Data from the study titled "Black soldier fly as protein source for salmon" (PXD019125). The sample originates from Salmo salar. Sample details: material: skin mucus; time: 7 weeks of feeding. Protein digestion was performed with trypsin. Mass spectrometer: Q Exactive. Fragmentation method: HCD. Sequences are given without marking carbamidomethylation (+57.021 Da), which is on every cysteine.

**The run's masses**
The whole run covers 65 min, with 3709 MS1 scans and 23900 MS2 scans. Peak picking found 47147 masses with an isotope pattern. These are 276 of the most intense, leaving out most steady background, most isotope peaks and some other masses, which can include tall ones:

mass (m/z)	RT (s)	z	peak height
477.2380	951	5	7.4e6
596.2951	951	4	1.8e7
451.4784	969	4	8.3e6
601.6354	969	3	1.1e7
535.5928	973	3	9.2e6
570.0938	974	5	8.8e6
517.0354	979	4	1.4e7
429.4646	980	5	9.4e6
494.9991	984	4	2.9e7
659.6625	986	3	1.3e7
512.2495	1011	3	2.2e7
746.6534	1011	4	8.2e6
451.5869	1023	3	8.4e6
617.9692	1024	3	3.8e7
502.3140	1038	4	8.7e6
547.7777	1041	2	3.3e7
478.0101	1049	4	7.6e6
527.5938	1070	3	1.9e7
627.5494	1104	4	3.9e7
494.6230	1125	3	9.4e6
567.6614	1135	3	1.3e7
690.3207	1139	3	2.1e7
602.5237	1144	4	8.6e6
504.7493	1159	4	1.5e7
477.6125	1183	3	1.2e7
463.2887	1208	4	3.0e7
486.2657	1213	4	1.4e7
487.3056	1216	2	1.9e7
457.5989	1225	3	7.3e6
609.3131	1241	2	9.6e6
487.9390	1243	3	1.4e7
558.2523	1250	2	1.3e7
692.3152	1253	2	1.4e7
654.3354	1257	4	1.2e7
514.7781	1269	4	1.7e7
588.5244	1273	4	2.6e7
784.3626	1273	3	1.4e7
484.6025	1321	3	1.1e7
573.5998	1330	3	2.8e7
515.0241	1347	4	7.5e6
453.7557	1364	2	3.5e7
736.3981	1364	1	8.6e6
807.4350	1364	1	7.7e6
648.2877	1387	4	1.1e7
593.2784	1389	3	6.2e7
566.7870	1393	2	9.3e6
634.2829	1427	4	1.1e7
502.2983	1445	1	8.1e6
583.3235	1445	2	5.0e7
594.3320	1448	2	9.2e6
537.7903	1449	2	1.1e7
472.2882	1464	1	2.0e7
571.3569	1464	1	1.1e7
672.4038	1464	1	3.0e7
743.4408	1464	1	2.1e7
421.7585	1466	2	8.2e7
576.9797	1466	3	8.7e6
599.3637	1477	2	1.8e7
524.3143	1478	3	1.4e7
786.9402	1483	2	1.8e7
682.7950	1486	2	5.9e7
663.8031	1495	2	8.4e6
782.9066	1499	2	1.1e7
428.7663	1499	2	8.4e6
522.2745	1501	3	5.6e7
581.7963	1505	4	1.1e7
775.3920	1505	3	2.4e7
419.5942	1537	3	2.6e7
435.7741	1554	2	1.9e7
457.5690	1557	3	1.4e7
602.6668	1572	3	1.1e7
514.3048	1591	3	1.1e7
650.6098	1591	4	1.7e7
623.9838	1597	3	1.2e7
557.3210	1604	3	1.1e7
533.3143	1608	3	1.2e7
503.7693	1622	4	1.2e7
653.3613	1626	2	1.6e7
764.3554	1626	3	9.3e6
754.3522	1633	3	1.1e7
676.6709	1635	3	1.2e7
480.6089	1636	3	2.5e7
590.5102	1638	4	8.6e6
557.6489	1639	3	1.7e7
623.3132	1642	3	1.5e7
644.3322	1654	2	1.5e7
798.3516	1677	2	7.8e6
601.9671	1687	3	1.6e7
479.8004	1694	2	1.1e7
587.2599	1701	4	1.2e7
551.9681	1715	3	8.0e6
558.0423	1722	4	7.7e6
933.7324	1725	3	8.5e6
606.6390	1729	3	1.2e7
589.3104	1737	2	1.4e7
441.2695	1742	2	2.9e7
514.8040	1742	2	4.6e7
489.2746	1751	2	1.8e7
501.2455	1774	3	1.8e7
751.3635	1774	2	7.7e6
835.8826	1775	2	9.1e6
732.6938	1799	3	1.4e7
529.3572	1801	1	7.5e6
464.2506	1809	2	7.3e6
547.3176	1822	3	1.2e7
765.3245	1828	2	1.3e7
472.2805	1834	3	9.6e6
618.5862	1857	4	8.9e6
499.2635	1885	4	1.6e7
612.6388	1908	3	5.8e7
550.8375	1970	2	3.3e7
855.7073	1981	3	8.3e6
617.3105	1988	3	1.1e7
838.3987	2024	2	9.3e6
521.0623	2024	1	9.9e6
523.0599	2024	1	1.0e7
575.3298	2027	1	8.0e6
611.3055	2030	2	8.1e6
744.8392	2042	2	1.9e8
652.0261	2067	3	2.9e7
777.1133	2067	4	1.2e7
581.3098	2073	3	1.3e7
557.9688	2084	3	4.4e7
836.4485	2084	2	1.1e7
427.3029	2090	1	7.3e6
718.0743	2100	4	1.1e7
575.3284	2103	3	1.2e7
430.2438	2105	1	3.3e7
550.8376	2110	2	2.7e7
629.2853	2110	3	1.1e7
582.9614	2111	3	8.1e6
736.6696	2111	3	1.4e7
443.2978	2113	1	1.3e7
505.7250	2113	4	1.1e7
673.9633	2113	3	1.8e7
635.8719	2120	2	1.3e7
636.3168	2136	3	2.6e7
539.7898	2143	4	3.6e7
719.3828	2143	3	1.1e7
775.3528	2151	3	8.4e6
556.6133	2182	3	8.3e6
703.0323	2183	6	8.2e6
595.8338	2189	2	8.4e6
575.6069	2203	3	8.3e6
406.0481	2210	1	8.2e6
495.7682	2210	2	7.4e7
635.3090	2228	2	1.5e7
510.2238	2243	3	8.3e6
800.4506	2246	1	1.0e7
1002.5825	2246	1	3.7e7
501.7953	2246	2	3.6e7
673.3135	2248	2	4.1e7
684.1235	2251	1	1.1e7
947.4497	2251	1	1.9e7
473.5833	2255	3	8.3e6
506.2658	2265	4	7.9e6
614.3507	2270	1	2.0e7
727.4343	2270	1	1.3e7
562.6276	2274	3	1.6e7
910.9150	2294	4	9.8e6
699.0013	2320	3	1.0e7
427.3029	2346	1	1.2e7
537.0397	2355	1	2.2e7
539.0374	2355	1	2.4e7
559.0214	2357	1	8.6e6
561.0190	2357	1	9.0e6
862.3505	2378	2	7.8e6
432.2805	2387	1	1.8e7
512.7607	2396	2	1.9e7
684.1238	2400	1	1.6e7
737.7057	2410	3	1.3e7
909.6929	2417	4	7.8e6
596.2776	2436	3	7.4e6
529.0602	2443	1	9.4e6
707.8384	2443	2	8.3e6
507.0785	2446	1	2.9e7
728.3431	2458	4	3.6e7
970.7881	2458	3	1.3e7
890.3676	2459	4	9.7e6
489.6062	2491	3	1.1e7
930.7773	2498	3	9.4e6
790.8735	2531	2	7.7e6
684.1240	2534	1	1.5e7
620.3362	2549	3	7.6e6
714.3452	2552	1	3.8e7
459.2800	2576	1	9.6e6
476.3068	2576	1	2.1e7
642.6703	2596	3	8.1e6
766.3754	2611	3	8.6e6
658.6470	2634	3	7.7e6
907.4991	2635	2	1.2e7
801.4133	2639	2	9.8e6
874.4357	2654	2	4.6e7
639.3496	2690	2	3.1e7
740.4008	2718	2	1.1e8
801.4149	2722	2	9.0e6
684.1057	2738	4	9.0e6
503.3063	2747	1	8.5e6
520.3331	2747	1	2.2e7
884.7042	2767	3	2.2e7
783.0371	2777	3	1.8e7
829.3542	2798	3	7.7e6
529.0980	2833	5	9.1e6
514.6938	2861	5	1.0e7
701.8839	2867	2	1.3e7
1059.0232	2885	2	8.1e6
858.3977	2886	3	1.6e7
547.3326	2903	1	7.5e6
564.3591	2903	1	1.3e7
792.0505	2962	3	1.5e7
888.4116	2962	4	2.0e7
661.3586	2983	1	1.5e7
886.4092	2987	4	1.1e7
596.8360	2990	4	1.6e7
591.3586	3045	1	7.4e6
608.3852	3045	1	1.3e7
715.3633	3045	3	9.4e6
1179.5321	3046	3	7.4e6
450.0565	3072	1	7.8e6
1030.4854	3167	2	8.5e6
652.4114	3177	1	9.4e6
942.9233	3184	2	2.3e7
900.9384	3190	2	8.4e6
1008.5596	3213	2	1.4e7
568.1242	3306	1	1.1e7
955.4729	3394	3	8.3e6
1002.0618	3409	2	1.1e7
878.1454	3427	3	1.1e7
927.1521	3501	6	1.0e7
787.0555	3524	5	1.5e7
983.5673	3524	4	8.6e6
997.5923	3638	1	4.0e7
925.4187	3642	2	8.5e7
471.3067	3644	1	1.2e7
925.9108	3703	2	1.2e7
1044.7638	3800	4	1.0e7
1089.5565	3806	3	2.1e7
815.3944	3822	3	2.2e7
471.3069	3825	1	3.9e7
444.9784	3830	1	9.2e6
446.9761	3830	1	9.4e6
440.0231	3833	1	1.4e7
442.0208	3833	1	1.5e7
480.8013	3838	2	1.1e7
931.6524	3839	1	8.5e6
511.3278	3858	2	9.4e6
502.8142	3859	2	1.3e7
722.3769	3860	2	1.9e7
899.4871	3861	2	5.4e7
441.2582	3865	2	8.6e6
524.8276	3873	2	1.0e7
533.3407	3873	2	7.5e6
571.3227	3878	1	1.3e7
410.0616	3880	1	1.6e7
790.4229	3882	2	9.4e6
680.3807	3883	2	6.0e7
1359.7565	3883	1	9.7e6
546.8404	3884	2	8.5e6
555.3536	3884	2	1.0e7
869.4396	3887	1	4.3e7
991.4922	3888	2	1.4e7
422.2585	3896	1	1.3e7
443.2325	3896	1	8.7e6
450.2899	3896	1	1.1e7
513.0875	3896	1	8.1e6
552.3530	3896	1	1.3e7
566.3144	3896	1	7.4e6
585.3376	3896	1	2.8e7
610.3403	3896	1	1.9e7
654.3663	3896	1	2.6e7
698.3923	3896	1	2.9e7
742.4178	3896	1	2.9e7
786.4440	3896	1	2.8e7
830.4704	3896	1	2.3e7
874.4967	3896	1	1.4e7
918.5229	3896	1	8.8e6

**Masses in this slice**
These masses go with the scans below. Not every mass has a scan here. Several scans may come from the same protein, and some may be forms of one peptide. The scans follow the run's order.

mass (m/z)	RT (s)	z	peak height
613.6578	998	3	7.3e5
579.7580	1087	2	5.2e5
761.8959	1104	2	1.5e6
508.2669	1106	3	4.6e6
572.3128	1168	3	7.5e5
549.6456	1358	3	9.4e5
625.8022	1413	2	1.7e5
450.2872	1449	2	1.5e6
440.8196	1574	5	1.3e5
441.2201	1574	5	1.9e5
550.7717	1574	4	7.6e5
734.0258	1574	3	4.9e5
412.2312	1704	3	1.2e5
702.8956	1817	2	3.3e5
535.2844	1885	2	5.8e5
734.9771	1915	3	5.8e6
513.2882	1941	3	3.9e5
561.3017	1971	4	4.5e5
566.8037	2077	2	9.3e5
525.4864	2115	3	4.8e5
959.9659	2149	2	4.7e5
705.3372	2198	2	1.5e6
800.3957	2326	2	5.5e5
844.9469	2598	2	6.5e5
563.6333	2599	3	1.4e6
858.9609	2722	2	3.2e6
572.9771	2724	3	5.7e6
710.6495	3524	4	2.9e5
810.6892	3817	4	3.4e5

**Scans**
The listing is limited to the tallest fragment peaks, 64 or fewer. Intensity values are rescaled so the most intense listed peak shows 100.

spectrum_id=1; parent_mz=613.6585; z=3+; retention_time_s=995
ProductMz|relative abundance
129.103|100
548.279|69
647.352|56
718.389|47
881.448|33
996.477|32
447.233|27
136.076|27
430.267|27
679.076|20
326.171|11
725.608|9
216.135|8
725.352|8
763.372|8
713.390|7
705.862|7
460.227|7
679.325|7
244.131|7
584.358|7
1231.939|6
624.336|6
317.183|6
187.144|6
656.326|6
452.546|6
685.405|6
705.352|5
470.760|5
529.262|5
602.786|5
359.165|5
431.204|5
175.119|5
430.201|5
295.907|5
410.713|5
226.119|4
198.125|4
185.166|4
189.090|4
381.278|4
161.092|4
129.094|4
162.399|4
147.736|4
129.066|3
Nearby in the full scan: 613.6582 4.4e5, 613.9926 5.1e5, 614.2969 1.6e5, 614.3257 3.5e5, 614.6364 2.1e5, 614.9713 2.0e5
Possible sequences:
1) TSKIVADKDYAVTANSR	high, 99%
Source protein: L-lactate dehydrogenase (LDHB, B5X4K4)
Peak identities:
* 175.12 = y1
* 447.23 = y4
* 548.28 = y5
* 647.35 = y6
* 718.39 = y7
* 881.45 = y8
* 996.48 = y9
* 705.35 = y13++
* 189.09 = b2
* 317.18 = b3
* 430.27 = b4
* 359.17 = y3-NH3
* 430.20 = y4-NH3
* 470.76 = b9-H2O++
* 161.09 = a2
* 198.13 = internal SK-H2O
* 216.14 = internal SK
* 244.13 = internal DK
* 136.08 = imm Y

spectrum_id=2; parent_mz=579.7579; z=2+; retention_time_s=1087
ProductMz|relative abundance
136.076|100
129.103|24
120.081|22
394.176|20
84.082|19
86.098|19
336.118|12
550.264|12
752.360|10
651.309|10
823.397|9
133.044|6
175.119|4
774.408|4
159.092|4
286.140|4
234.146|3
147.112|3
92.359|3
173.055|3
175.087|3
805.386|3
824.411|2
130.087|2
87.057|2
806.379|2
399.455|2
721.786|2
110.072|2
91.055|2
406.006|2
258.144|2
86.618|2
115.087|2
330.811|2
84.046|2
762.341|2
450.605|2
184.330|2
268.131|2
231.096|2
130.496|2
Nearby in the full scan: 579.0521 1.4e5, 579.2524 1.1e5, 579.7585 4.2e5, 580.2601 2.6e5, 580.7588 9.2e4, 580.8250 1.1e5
Possible sequences:
1) DGYATTGVCSK	high, 99%
Source protein: LOW QUALITY PROTEIN: IgGFc-binding protein (LOC106577653, A0ABM3ECK6)
Peak identities:
* 147.11 = y1
* 234.15 = y2
* 394.18 = y3
* 550.26 = y5
* 651.31 = y6
* 752.36 = y7
* 823.40 = y8
* 173.06 = b2
* 336.12 = b3
* 129.10 = y1-H2O
* 130.09 = y1-NH3
* 805.39 = y8-H2O
* 806.38 = y8-NH3
* 258.14 = internal TGV
* 84.08 = imm K-NH3
* 133.04 = imm C(cam)
* 136.08 = imm Y

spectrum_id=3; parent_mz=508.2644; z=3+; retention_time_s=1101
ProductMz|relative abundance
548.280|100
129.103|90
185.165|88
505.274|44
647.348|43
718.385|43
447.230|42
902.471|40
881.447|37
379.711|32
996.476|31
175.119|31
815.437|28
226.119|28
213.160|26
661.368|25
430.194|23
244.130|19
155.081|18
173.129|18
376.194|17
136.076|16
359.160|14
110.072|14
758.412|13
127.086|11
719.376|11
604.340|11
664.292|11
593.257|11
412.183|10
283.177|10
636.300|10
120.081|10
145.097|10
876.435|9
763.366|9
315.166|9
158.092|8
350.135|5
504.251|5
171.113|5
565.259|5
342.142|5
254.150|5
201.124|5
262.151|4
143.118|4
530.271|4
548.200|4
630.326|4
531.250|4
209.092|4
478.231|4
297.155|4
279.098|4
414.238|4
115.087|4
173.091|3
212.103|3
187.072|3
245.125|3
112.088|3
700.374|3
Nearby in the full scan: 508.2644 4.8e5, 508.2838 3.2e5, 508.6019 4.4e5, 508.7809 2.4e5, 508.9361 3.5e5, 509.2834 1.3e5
Relative to scan 1, this peptide measures about 316.18 Da lighter. Shared peaks include that scan's y1, y4, y5, y6, y7, y8 and y9.
Possible sequences:
1) IVADKDYAVTANSR	high, 99%
Source protein: L-lactate dehydrogenase (LDHB, B5X4K4)
Peak identities:
* 175.12 = y1
* 262.15 = y2
* 376.19 = y3
* 447.23 = y4
* 548.28 = y5
* 647.35 = y6
* 718.39 = y7
* 881.45 = y8
* 996.48 = y9
* 213.16 = b2
* 158.09 = y1-NH3
* 245.13 = y2-NH3
* 530.27 = y5-H2O
* 531.25 = y5-NH3
* 630.33 = y6-NH3
* 700.37 = y7-H2O
* 185.17 = a2
* 143.12 = internal VA-CO
* 145.10 = internal TA-CO
* 155.08 = internal TA-H2O
* 171.11 = internal VA
* 173.09 = internal TA
* 173.13 = internal VT-CO
* 187.07 = internal AD
* 201.12 = internal VT
* 244.13 = internal DK
* 279.10 = internal DY
* 315.17 = internal ADK
* 350.14 = internal DYA
* 430.19 = internal ADKD
* 478.23 = internal KDYA
* 112.09 = imm R-NH3
* 136.08 = imm Y

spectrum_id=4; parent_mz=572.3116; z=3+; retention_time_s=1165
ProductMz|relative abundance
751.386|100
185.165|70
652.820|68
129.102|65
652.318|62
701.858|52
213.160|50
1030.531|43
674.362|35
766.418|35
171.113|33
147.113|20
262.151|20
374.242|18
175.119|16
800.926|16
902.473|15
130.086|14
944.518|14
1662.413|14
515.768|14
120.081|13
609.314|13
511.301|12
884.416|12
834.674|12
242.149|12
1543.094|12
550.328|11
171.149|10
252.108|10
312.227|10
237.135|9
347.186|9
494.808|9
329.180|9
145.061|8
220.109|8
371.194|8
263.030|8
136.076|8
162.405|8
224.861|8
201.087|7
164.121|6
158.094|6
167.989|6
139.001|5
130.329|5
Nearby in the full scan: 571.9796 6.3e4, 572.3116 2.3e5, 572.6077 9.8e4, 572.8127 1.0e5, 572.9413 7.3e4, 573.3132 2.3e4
Possible sequences:
1) IVVVSAGVRQQEGESR with an M+1 precursor	fairly high, 90%
Source protein: L-lactate dehydrogenase (LDHB, B5X4K4)
Peak identities:
* 175.12 = y1
* 262.15 = y2
* 652.32 = y12++
* 701.86 = y13++
* 751.39 = y14++
* 800.93 = y15++
* 213.16 = b2
* 312.23 = b3
* 158.09 = y1-NH3
* 185.17 = a2
* 652.82 = y12++ 13C

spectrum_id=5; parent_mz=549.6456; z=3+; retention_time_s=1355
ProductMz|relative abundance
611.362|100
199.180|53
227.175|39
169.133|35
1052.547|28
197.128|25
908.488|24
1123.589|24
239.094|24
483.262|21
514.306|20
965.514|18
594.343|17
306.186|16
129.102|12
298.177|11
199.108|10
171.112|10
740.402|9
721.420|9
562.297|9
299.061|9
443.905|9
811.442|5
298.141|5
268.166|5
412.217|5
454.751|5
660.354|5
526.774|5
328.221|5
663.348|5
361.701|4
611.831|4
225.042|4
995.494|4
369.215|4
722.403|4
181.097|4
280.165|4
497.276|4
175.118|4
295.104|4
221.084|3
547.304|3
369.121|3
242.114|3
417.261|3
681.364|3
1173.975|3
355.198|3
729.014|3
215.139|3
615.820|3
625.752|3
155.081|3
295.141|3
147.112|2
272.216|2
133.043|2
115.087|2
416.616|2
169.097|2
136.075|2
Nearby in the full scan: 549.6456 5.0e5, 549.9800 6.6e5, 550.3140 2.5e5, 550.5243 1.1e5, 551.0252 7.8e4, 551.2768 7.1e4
Possible sequences:
1) LLTPVASGPAEPPRNK	high, 99%
Source protein: L-lactate dehydrogenase (LDHB, B5X4K4)
Peak identities:
* 147.11 = y1
* 417.26 = y3
* 514.31 = y4
* 611.36 = y5
* 306.19 = y5++
* 740.40 = y6
* 811.44 = y7
* 908.49 = y8
* 454.75 = y8++
* 965.51 = y9
* 483.26 = y9++
* 1052.55 = y10
* 526.77 = y10++
* 1123.59 = y11
* 562.30 = y11++
* 611.83 = y12++
* 660.35 = y13++
* 227.18 = b2
* 328.22 = b3
* 129.10 = y1-H2O
* 497.28 = y4-NH3
* 594.34 = y5-NH3
* 722.40 = y6-H2O
* 361.70 = y6-H2O++
* 721.42 = b8-H2O
* 199.18 = a2
* 155.08 = internal GP
* 169.10 = internal PA
* 169.13 = internal PV-CO
* 171.11 = internal VA
* 181.10 = internal TP-H2O
* 197.13 = internal PV
* 199.11 = internal TP
* 215.14 = internal LT
* 242.11 = internal SGP
* 268.17 = internal PVA
* 280.17 = internal TPV-H2O
* 298.14 = internal PAE
* 298.18 = internal TPV
* 355.20 = internal PVAS
* 369.22 = internal TPVA
* 412.22 = internal PVASG

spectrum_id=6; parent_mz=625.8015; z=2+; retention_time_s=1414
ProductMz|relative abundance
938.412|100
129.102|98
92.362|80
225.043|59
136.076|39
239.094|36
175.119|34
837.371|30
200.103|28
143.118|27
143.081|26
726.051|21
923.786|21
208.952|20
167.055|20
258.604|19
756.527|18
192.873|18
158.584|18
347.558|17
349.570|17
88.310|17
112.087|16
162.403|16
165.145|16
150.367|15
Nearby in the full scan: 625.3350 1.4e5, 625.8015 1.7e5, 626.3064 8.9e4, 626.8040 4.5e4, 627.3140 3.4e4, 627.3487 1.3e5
Possible sequences:
1) AAGITCMNSVAR	fairly high, 85%
Source protein: ADP-ribosylhydrolase ARH1 (LOC100194575, A0ABM3DWI1)
Peak identities:
* 175.12 = y1
* 837.37 = y7
* 938.41 = y8
* 143.08 = b2
* 200.10 = b3
* 112.09 = imm R-NH3

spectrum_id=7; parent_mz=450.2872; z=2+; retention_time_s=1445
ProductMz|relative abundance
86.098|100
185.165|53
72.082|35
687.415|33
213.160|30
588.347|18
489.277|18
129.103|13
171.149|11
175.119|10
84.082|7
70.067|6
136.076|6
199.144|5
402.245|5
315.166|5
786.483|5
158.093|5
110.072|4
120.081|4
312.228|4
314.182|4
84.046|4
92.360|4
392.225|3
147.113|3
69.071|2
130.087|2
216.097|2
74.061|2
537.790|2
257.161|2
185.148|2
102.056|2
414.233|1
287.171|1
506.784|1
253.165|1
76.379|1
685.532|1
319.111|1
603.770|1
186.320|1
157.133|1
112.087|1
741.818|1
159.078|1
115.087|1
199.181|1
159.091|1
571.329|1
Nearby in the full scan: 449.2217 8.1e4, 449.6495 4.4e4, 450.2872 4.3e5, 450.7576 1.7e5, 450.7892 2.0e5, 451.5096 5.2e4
Possible sequences:
1) IVVVSAGVR	high, 99%
Source protein: L-lactate dehydrogenase (LDHB, B5X4K4)
Peak identities:
* 175.12 = y1
* 402.25 = y4
* 489.28 = y5
* 588.35 = y6
* 687.42 = y7
* 786.48 = y8
* 213.16 = b2
* 312.23 = b3
* 158.09 = y1-NH3
* 257.16 = y2-NH3
* 314.18 = y3-NH3
* 185.17 = a2
* 159.08 = internal SA
* 171.15 = internal VV-CO
* 199.14 = internal VV
* 216.10 = internal SAG
* 315.17 = internal VSAG
* 72.08 = imm V
* 86.10 = imm L/I
* 112.09 = imm R-NH3

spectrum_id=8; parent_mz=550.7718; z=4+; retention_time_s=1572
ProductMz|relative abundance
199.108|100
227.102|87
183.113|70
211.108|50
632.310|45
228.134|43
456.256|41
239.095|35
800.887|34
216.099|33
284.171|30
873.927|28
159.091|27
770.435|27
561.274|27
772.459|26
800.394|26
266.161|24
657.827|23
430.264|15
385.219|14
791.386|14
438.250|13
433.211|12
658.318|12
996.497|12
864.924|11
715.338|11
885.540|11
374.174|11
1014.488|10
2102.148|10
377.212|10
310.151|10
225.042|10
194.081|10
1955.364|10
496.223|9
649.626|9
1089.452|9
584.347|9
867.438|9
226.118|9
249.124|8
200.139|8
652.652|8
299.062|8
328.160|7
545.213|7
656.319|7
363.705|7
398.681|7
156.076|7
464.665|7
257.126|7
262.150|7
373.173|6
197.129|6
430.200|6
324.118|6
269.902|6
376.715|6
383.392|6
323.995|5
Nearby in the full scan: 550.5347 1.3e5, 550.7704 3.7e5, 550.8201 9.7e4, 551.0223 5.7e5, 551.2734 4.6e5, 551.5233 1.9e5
Possible sequences:
1) LNPEFGLDGDKEDWKATHK	high, 99%
Source protein: L-lactate dehydrogenase (LDHB, B5X4K4)
Peak identities:
* 284.17 = y2
* 385.22 = y3
* 456.26 = y4
* 584.35 = y5
* 770.44 = y6
* 1014.49 = y8
* 657.83 = y11++
* 715.34 = y12++
* 800.39 = y14++
* 873.93 = y15++
* 228.13 = b2
* 658.32 = b6
* 266.16 = y2-H2O
* 438.25 = y4-H2O
* 376.72 = y6-H2O++
* 867.44 = y7-H2O
* 996.50 = y8-H2O
* 791.39 = y14-H2O++
* 864.92 = y15-H2O++
* 211.11 = b2-NH3
* 200.14 = a2
* 310.15 = internal ATH
* 373.17 = internal DKE
* 374.17 = internal PEF
* 433.21 = internal FGLD
* 159.09 = imm W

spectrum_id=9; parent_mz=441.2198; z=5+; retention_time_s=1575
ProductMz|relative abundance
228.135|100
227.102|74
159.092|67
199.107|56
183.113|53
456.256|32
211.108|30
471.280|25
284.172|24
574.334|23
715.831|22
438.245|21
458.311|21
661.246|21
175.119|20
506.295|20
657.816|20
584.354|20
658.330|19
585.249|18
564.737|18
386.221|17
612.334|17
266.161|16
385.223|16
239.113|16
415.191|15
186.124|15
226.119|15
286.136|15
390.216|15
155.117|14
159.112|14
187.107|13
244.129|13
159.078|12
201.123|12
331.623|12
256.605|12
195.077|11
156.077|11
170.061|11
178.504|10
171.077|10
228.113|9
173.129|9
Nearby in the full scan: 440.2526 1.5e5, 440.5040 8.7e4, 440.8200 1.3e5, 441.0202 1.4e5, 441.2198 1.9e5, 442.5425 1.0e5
Possible sequences:
1) LNPEFGLDGDKEDWKATHK with an M+2 precursor	fairly high, 90%
Source protein: L-lactate dehydrogenase (LDHB, B5X4K4)
Peak identities:
* 284.17 = y2
* 385.22 = y3
* 456.26 = y4
* 584.35 = y5
* 657.82 = y11++
* 228.14 = b2
* 658.33 = b6
* 715.83 = b13++
* 266.16 = y2-H2O
* 438.25 = y4-H2O
* 211.11 = b2-NH3
* 386.22 = internal WKA
* 159.09 = imm W

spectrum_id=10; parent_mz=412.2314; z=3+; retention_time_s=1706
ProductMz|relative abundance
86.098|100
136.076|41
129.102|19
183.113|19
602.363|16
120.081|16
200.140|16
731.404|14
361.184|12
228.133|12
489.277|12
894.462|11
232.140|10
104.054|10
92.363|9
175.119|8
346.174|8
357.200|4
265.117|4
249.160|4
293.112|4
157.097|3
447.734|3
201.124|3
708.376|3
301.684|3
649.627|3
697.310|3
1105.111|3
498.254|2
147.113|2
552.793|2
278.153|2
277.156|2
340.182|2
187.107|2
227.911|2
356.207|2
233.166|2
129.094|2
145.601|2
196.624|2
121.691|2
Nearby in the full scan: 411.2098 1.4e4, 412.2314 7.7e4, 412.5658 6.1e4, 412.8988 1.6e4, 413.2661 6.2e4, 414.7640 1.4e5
Possible sequences:
1) LNLYELKEGR	high, 99%
Source protein: Proteasome subunit beta (LOC106587952, A0A1S3PWP4)
Peak identities:
* 175.12 = y1
* 232.14 = y2
* 361.18 = y3
* 489.28 = y4
* 602.36 = y5
* 301.68 = y5++
* 731.40 = y6
* 894.46 = y7
* 447.73 = y7++
* 228.13 = b2
* 357.20 = y6-H2O++
* 552.79 = y9-NH3++
* 200.14 = a2
* 249.16 = internal LY-CO
* 265.12 = internal YE-CO
* 277.16 = internal LY
* 293.11 = internal YE
* 86.10 = imm L/I
* 136.08 = imm Y

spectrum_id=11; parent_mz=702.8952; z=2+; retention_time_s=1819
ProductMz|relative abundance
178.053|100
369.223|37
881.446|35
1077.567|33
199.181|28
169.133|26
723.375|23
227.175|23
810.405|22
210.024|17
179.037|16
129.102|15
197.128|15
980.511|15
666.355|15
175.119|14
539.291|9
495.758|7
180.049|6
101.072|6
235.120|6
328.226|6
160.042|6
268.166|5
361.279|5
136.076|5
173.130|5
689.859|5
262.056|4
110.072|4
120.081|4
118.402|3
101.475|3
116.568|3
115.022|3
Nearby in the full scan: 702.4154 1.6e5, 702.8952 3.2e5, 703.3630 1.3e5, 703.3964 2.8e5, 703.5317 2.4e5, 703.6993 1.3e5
Relative to scan 5, the neutral mass is about 242.14 Da lighter. The peaks in common include that scan's b2 and b3. Shifted by that mass: scan 5's y3 to 175.12 (y1 here), y5 to 369.22 (y3 here), y8 to 666.36 (y6 here), y9 to 723.38 (y7 here), y10 to 810.41 (y8 here).
Possible sequences:
1) LLTPVASGPAEPPR	high, 99%
Source protein: L-lactate dehydrogenase (LDHB, B5X4K4)
Peak identities:
* 175.12 = y1
* 369.22 = y3
* 666.36 = y6
* 723.38 = y7
* 810.41 = y8
* 881.45 = y9
* 980.51 = y10
* 1077.57 = y11
* 539.29 = y11++
* 227.18 = b2
* 328.23 = b3
* 199.18 = a2
* 169.13 = internal PV-CO
* 197.13 = internal PV
* 268.17 = internal PVA

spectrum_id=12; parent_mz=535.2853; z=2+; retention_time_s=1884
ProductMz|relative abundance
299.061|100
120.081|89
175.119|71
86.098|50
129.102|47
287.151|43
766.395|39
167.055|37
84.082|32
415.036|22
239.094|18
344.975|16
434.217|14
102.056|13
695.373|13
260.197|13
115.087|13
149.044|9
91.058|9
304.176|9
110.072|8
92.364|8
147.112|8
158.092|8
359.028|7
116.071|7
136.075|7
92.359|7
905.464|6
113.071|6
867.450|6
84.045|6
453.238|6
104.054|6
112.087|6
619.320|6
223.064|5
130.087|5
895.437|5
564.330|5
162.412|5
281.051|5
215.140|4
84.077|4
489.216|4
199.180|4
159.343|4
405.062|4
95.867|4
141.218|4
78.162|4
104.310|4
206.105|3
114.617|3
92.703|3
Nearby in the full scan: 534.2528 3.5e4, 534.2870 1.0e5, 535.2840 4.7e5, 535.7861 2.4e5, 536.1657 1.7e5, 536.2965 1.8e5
Possible sequences:
1) FRFLMAER	high, 99%
Source protein: L-lactate dehydrogenase (LDHB, B5X4K4)
Peak identities:
* 175.12 = y1
* 619.32 = y5
* 304.18 = b2
* 564.33 = b4
* 695.37 = b5
* 766.40 = b6
* 895.44 = b7
* 158.09 = y1-NH3
* 489.22 = y4-NH3
* 905.46 = y7-NH3
* 453.24 = y7-NH3++
* 287.15 = b2-NH3
* 434.22 = b3-NH3
* 867.45 = a7
* 84.05 = imm E-H2O
* 86.10 = imm L/I
* 102.06 = imm E
* 104.05 = imm M
* 112.09 = imm R-NH3
* 120.08 = imm F

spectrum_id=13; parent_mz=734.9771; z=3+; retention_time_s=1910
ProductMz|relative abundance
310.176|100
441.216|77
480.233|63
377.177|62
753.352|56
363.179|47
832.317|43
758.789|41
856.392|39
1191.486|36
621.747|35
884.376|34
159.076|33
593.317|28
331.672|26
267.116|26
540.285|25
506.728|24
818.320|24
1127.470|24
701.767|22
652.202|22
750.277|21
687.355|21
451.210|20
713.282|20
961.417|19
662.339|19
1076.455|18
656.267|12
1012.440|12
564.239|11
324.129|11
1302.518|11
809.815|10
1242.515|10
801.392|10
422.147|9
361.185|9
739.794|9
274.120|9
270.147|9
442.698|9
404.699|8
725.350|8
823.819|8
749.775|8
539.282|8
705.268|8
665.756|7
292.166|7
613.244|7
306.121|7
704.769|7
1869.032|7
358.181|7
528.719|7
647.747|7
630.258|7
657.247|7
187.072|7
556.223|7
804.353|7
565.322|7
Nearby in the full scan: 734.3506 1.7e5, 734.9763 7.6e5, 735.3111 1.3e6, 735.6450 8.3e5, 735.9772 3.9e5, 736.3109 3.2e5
Possible sequences:
1) DAHRLCMQDDCNFVMYK	medium, 75%
Peak identities:
* 310.18 = y2
* 441.22 = y3
* 540.29 = y4
* 687.36 = y5
* 801.39 = y6
* 961.42 = y7
* 1076.46 = y8
* 1191.49 = y9
* 187.07 = b2
* 324.13 = b3
* 480.23 = b4
* 593.32 = b5
* 753.35 = b6
* 377.18 = b6++
* 884.38 = b7
* 442.70 = b7++
* 1012.44 = b8
* 506.73 = b8++
* 1127.47 = b9
* 564.24 = b9++
* 1242.52 = b10
* 621.75 = b10++
* 701.77 = b11++
* 758.79 = b12++
* 832.32 = b13++
* 292.17 = y2-H2O
* 1302.52 = y10-NH3
* 306.12 = b3-H2O
* 613.24 = b10-NH3++
* 749.78 = b12-H2O++
* 750.28 = b12-NH3++
* 823.82 = b13-NH3++
* 159.08 = a2
* 565.32 = a5
* 725.35 = a6
* 856.39 = a7
* 274.12 = internal LC
* 361.19 = internal NFV
* 422.15 = internal CNF

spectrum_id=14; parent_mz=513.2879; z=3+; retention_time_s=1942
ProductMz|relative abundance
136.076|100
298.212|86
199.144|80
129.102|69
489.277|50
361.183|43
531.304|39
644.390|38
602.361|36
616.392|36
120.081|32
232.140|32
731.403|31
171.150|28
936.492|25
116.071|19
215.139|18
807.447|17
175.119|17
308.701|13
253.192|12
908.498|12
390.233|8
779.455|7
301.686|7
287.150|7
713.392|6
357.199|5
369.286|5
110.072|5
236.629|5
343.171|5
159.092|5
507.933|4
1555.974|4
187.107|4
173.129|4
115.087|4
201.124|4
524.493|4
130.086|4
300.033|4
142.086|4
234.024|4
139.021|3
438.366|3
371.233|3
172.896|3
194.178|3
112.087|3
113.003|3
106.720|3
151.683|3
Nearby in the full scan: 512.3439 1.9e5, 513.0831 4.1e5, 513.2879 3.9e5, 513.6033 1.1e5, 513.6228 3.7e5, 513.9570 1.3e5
Against scan 10, the neutral mass is about 303.17 Da heavier. Shared peaks include scan 10's y1, y2, y3, y4, y5, y5++ and y6. Moved by the same mass: that scan's b2 to 531.30 (b4 here).
Possible sequences:
1) FRLNLYELKEGR	high, 99%
Source protein: Proteasome subunit beta (LOC106587952, A0A1S3PWP4)
Peak identities:
* 175.12 = y1
* 232.14 = y2
* 361.18 = y3
* 489.28 = y4
* 602.36 = y5
* 301.69 = y5++
* 731.40 = y6
* 531.30 = b4
* 644.39 = b5
* 807.45 = b6
* 936.49 = b7
* 343.17 = y3-H2O
* 236.63 = y4-NH3++
* 713.39 = y6-H2O
* 357.20 = y6-H2O++
* 287.15 = b2-NH3
* 616.39 = a5
* 779.46 = a6
* 908.50 = a7
* 112.09 = imm R-NH3
* 120.08 = imm F
* 136.08 = imm Y

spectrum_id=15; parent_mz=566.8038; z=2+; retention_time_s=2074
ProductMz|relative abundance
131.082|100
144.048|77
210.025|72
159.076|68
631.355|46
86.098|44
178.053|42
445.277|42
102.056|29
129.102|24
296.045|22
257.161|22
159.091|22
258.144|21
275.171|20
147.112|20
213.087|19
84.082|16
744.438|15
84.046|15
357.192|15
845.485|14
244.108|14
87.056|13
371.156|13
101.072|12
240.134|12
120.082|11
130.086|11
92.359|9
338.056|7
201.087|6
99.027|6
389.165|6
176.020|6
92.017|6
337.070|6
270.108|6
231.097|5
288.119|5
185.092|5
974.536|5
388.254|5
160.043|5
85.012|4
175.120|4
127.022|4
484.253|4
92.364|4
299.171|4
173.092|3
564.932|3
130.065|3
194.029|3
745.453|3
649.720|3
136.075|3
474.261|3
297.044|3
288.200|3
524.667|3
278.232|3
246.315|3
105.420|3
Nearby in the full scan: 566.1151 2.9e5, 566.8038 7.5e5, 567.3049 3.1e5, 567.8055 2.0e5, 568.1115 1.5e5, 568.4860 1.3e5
Possible sequences:
1) SAETLWGIQK	high, 99%
Source protein: L-lactate dehydrogenase (LDHB, B5X4K4)
Peak identities:
* 147.11 = y1
* 275.17 = y2
* 388.25 = y3
* 445.28 = y4
* 631.36 = y5
* 744.44 = y6
* 845.49 = y7
* 974.54 = y8
* 159.08 = b2
* 288.12 = b3
* 389.17 = b4
* 129.10 = y1-H2O
* 130.09 = y1-NH3
* 257.16 = y2-H2O
* 258.14 = y2-NH3
* 270.11 = b3-H2O
* 371.16 = b4-H2O
* 131.08 = a2
* 173.09 = internal AE-CO
* 201.09 = internal AE
* 213.09 = internal ET-H2O
* 231.10 = internal ET
* 244.11 = internal WG
* 299.17 = internal GIQ
* 357.19 = internal LWG
* 84.05 = imm E-H2O
* 84.08 = imm K-NH3
* 86.10 = imm L/I
* 101.07 = imm Q
* 102.06 = imm E
* 159.09 = imm W

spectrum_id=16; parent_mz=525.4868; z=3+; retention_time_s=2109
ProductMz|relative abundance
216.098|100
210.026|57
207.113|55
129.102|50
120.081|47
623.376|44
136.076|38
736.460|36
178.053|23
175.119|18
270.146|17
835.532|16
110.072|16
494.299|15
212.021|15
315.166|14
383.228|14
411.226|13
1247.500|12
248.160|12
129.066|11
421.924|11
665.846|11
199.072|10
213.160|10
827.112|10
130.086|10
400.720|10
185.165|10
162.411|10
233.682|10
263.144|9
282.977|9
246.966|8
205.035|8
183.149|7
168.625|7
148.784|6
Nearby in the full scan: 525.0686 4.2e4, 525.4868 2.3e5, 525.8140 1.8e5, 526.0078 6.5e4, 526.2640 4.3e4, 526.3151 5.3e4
Possible sequences: unassigned

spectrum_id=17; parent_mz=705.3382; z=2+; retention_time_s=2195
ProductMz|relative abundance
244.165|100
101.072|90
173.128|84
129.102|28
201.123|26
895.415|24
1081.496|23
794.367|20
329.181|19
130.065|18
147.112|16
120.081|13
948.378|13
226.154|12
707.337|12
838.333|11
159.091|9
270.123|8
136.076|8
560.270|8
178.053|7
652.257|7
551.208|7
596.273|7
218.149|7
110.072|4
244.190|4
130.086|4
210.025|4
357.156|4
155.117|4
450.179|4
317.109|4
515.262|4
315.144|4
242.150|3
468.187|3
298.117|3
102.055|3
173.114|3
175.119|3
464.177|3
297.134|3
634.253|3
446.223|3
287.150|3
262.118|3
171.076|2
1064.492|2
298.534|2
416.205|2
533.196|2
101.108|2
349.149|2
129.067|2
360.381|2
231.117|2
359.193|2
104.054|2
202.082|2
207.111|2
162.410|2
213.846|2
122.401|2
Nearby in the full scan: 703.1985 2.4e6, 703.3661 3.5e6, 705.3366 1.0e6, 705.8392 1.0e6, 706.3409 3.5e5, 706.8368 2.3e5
Possible sequences:
1) SLQWTSFNSDPK	high, 99%
Source protein: LOW QUALITY PROTEIN: IgGFc-binding protein (LOC106577653, A0ABM3ECK6)
Peak identities:
* 147.11 = y1
* 244.17 = y2
* 359.19 = y3
* 446.22 = y4
* 560.27 = y5
* 707.34 = y6
* 794.37 = y7
* 895.42 = y8
* 1081.50 = y9
* 201.12 = b2
* 329.18 = b3
* 515.26 = b4
* 129.10 = y1-H2O
* 130.09 = y1-NH3
* 226.15 = y2-H2O
* 596.27 = y10-H2O++
* 173.13 = a2
* 202.08 = internal NS
* 242.15 = internal LQ
* 262.12 = internal FN
* 287.15 = internal QW-CO
* 315.14 = internal QW
* 317.11 = internal NSD
* 349.15 = internal SFN
* 464.18 = internal FNSD
* 101.07 = imm Q
* 101.11 = imm K
* 120.08 = imm F
* 159.09 = imm W

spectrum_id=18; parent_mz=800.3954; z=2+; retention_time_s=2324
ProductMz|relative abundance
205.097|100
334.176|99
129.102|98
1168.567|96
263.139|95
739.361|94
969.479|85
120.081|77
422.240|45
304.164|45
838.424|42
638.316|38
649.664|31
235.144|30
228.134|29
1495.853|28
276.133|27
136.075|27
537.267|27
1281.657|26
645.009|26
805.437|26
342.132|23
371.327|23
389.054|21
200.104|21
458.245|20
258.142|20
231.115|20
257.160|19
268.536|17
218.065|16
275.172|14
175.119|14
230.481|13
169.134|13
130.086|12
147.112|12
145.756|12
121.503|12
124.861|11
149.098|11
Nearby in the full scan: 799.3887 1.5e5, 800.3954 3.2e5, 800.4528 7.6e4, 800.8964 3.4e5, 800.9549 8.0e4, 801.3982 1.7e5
Possible sequences:
1) FGVQAQMVTTDFQK	high, 99%
Source protein: Proteasome subunit beta (LOC106587952, A0A1S3PWP4)
Peak identities:
* 147.11 = y1
* 275.17 = y2
* 422.24 = y3
* 537.27 = y4
* 638.32 = y5
* 739.36 = y6
* 838.42 = y7
* 969.48 = y8
* 1168.57 = y10
* 205.10 = b2
* 304.16 = b3
* 129.10 = y1-H2O
* 130.09 = y1-NH3
* 257.16 = y2-H2O
* 258.14 = y2-NH3
* 200.10 = internal QA
* 228.13 = internal VQ
* 231.12 = internal MV
* 276.13 = internal FQ
* 120.08 = imm F

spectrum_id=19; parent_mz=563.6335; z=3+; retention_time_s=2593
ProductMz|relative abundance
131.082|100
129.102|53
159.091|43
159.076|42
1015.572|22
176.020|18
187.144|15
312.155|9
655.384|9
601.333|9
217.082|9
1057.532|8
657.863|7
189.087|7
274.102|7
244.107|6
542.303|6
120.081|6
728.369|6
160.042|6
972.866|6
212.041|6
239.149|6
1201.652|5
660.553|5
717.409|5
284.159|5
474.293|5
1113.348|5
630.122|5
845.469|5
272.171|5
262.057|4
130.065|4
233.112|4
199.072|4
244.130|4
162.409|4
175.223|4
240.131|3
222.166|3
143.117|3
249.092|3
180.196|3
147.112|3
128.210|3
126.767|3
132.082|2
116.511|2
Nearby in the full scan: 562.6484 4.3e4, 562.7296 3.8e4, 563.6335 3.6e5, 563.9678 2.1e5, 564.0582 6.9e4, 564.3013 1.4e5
Possible sequences:
1) SADTLWGIQKDLKDV	high, 99%
Source protein: a variant or close relative of L-lactate dehydrogenase (LDHB, B5X4K4)
Peak identities:
* 233.11 = y2
* 474.29 = y4
* 717.41 = y6
* 845.47 = y7
* 1015.57 = y9
* 1201.65 = y10
* 601.33 = y10++
* 657.86 = y11++
* 159.08 = b2
* 274.10 = b3
* 131.08 = a2
* 189.09 = internal DT-CO
* 199.07 = internal DT-H2O
* 217.08 = internal DT
* 244.11 = internal WG
* 244.13 = internal KD
* 159.09 = imm W

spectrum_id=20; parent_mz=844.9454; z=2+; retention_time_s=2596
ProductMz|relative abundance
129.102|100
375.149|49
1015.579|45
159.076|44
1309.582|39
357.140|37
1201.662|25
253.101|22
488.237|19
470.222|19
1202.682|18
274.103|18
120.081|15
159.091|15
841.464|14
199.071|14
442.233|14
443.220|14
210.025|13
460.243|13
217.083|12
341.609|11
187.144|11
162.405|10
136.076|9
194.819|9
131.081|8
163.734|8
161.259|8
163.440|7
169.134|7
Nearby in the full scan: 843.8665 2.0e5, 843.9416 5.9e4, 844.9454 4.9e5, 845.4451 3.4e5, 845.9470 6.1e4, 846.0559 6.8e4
The same neutral mass as scan 19, at another charge and at about the same time. Recurring here: scan 19's b2, b3, y9 and y10.
Possible sequences:
1) SADTLWGIQKDLKDV	fairly high, 90%
Source protein: a variant or close relative of L-lactate dehydrogenase (LDHB, B5X4K4)
Peak identities:
* 1015.58 = y9
* 1201.66 = y10
* 159.08 = b2
* 274.10 = b3
* 375.15 = b4
* 488.24 = b5
* 357.14 = b4-H2O
* 470.22 = b5-H2O
* 131.08 = a2
* 460.24 = a5
* 199.07 = internal DT-H2O
* 217.08 = internal DT
* 159.09 = imm W

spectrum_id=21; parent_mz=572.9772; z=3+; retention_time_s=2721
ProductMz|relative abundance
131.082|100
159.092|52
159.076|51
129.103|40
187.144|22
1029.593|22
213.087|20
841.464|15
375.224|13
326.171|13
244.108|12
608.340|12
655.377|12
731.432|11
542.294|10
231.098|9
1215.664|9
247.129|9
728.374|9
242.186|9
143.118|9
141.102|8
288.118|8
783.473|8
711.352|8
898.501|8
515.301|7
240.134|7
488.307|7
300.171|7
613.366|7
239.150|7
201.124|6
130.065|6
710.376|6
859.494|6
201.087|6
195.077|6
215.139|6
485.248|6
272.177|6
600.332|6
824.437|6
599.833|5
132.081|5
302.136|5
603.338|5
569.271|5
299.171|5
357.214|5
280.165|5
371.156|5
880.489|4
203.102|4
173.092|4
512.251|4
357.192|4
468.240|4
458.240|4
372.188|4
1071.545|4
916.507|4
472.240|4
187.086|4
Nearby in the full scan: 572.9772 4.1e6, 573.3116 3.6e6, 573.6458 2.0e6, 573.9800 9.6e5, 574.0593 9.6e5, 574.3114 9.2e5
Compared with scan 15, the neutral mass is about 584.32 Da heavier. Recurring here: scan 15's b2 and b3. Shifted by that mass: that scan's y1 to 731.43 (y6 here), y2 to 859.49 (y7 here), y4 to 1029.59 (y9 here), y5 to 1215.66 (y10 here).
Possible sequences:
1) SAETLWGIQKDLKDI	high, 99%
Source protein: L-lactate dehydrogenase (LDHB, B5X4K4)
Peak identities:
* 247.13 = y2
* 375.22 = y3
* 488.31 = y4
* 603.34 = y5
* 731.43 = y6
* 859.49 = y7
* 1029.59 = y9
* 515.30 = y9++
* 1215.66 = y10
* 608.34 = y10++
* 159.08 = b2
* 288.12 = b3
* 357.21 = y3-H2O
* 599.83 = y10-NH3++
* 371.16 = b4-H2O
* 131.08 = a2
* 173.09 = internal AE-CO
* 187.14 = internal TL-CO
* 201.09 = internal AE
* 203.10 = internal ET-CO
* 213.09 = internal ET-H2O
* 215.14 = internal TL
* 231.10 = internal ET
* 242.19 = internal LK
* 244.11 = internal WG
* 272.18 = internal LW-CO
* 299.17 = internal GIQ
* 300.17 = internal LW
* 302.14 = internal AET
* 357.19 = internal LWG
* 372.19 = internal QKD
* 458.24 = internal TLWG
* 472.24 = internal DLKD
* 485.25 = internal WGIQ
* 159.09 = imm W
* 600.33 = y10-NH3++ 13C

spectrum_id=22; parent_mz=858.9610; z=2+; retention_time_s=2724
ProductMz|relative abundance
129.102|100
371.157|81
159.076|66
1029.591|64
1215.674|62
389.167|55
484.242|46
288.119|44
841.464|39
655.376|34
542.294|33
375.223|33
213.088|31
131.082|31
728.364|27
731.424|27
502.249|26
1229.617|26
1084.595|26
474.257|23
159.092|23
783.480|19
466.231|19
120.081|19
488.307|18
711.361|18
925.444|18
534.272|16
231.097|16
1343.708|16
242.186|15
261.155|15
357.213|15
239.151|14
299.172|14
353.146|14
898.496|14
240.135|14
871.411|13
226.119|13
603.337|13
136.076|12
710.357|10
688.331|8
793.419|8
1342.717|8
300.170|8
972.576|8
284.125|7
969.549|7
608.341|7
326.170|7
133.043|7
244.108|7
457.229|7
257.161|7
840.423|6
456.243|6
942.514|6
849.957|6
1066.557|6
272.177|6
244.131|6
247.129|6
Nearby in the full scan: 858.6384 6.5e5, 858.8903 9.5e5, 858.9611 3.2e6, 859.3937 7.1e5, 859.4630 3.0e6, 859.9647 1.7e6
The same neutral mass as scan 21, at another charge and at about the same time. Shared peaks include that scan's y2, y3, y4, y5, y6, y9, y10 and y10++.
Possible sequences:
1) SAETLWGIQKDLKDI	high, 99%
Source protein: L-lactate dehydrogenase (LDHB, B5X4K4)
Peak identities:
* 247.13 = y2
* 375.22 = y3
* 488.31 = y4
* 603.34 = y5
* 731.42 = y6
* 972.58 = y8
* 1029.59 = y9
* 1215.67 = y10
* 608.34 = y10++
* 159.08 = b2
* 288.12 = b3
* 389.17 = b4
* 502.25 = b5
* 688.33 = b6
* 1229.62 = b11
* 1342.72 = b12
* 793.42 = b14++
* 357.21 = y3-H2O
* 371.16 = b4-H2O
* 484.24 = b5-H2O
* 840.42 = b8-H2O
* 131.08 = a2
* 474.26 = a5
* 849.96 = p-H2O++
* 213.09 = internal ET-H2O
* 231.10 = internal ET
* 242.19 = internal LK
* 244.11 = internal WG
* 244.13 = internal KD
* 257.16 = internal QK
* 272.18 = internal LW-CO
* 299.17 = internal GIQ
* 300.17 = internal LW
* 159.09 = imm W

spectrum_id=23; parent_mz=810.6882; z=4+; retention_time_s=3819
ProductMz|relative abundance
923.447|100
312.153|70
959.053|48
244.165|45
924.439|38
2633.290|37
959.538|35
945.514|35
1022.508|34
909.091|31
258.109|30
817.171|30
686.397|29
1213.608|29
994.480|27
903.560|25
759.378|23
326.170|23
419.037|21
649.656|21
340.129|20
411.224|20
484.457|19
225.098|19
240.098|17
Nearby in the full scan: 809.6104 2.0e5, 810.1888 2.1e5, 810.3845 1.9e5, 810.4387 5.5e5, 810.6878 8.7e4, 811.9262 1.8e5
Possible sequences:
1) HSPNCTLIVVSNPVDVLTYVTWKLSGLPK with an M+2 precursor	low, 50%
2) HSPNCTLIVVSN(deam)PVDVLTYVTWKLSGLPK with an M+1 precursor	very low, 10%
Source protein: L-lactate dehydrogenase (LDHB, B5X4K4), if the peptide is right
Peak identities (first sequence):
* 244.17 = y2
* 225.10 = b2
* 923.45 = b8
* 1022.51 = b9
* 340.13 = b6-H2O++
* 312.15 = internal PVD
* 411.22 = internal PVDV

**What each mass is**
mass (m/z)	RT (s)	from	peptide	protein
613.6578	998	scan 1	TSKIVADKDYAVTANSR	LDHB
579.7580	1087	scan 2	DGYATTGVCSK	LOW QUALITY PROTEIN: IgGFc-binding protein (A0ABM3ECK6)
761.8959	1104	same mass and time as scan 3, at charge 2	IVADKDYAVTANSR	LDHB
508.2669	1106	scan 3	IVADKDYAVTANSR	LDHB
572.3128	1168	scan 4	IVVVSAGVRQQEGESR with an M+1 precursor	LDHB
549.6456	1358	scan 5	LLTPVASGPAEPPRNK	LDHB
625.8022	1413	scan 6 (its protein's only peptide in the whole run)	AAGITCMNSVAR	ADP-ribosylhydrolase ARH1 (A0ABM3DWI1) (rests on one peptide)
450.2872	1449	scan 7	IVVVSAGVR	LDHB
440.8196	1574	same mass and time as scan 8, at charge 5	LNPEFGLDGDKEDWKATHK	LDHB
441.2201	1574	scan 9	LNPEFGLDGDKEDWKATHK with an M+2 precursor	LDHB
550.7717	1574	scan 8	LNPEFGLDGDKEDWKATHK	LDHB
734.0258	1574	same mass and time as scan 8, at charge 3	LNPEFGLDGDKEDWKATHK	LDHB
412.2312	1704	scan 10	LNLYELKEGR	Proteasome subunit beta (A0A1S3PWP4)
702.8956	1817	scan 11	LLTPVASGPAEPPR	LDHB
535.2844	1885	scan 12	FRFLMAER	LDHB
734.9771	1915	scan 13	DAHRLCMQDDCNFVMYK (uncertain)	-
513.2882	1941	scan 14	FRLNLYELKEGR	Proteasome subunit beta (A0A1S3PWP4)
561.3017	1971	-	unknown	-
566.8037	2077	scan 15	SAETLWGIQK	LDHB
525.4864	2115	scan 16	unknown	-
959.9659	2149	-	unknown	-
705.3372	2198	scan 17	SLQWTSFNSDPK	LOW QUALITY PROTEIN: IgGFc-binding protein (A0ABM3ECK6)
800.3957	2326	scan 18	FGVQAQMVTTDFQK	Proteasome subunit beta (A0A1S3PWP4)
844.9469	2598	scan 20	SADTLWGIQKDLKDV	a variant or close relative of LDHB
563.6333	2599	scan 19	SADTLWGIQKDLKDV	a variant or close relative of LDHB
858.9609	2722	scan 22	SAETLWGIQKDLKDI	LDHB
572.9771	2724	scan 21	SAETLWGIQKDLKDI	LDHB
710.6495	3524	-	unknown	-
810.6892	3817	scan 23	HSPNCTLIVVSNPVDVLTYVTWKLSGLPK with an M+2 precursor (uncertain)	LDHB, if the peptide is right

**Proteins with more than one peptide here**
- Scans 1, 3, 4, 5, 7, 8, 9, 11, 12, 15, 19, 20, 21 and 22: 11 peptides of L-lactate dehydrogenase (LDHB, B5X4K4) or of its close relatives. Scan 23 may belong here too.
- Scans 2 and 17: 2 peptides of LOW QUALITY PROTEIN: IgGFc-binding protein (LOC106577653, A0ABM3ECK6). These scans cover residues 489-500 and 534-544 of its 6480 residues.
- Scans 10, 14 and 18: 3 peptides of Proteasome subunit beta (LOC106587952, A0A1S3PWP4). These scans cover residues 28-41 and 69-80 of its 205 residues.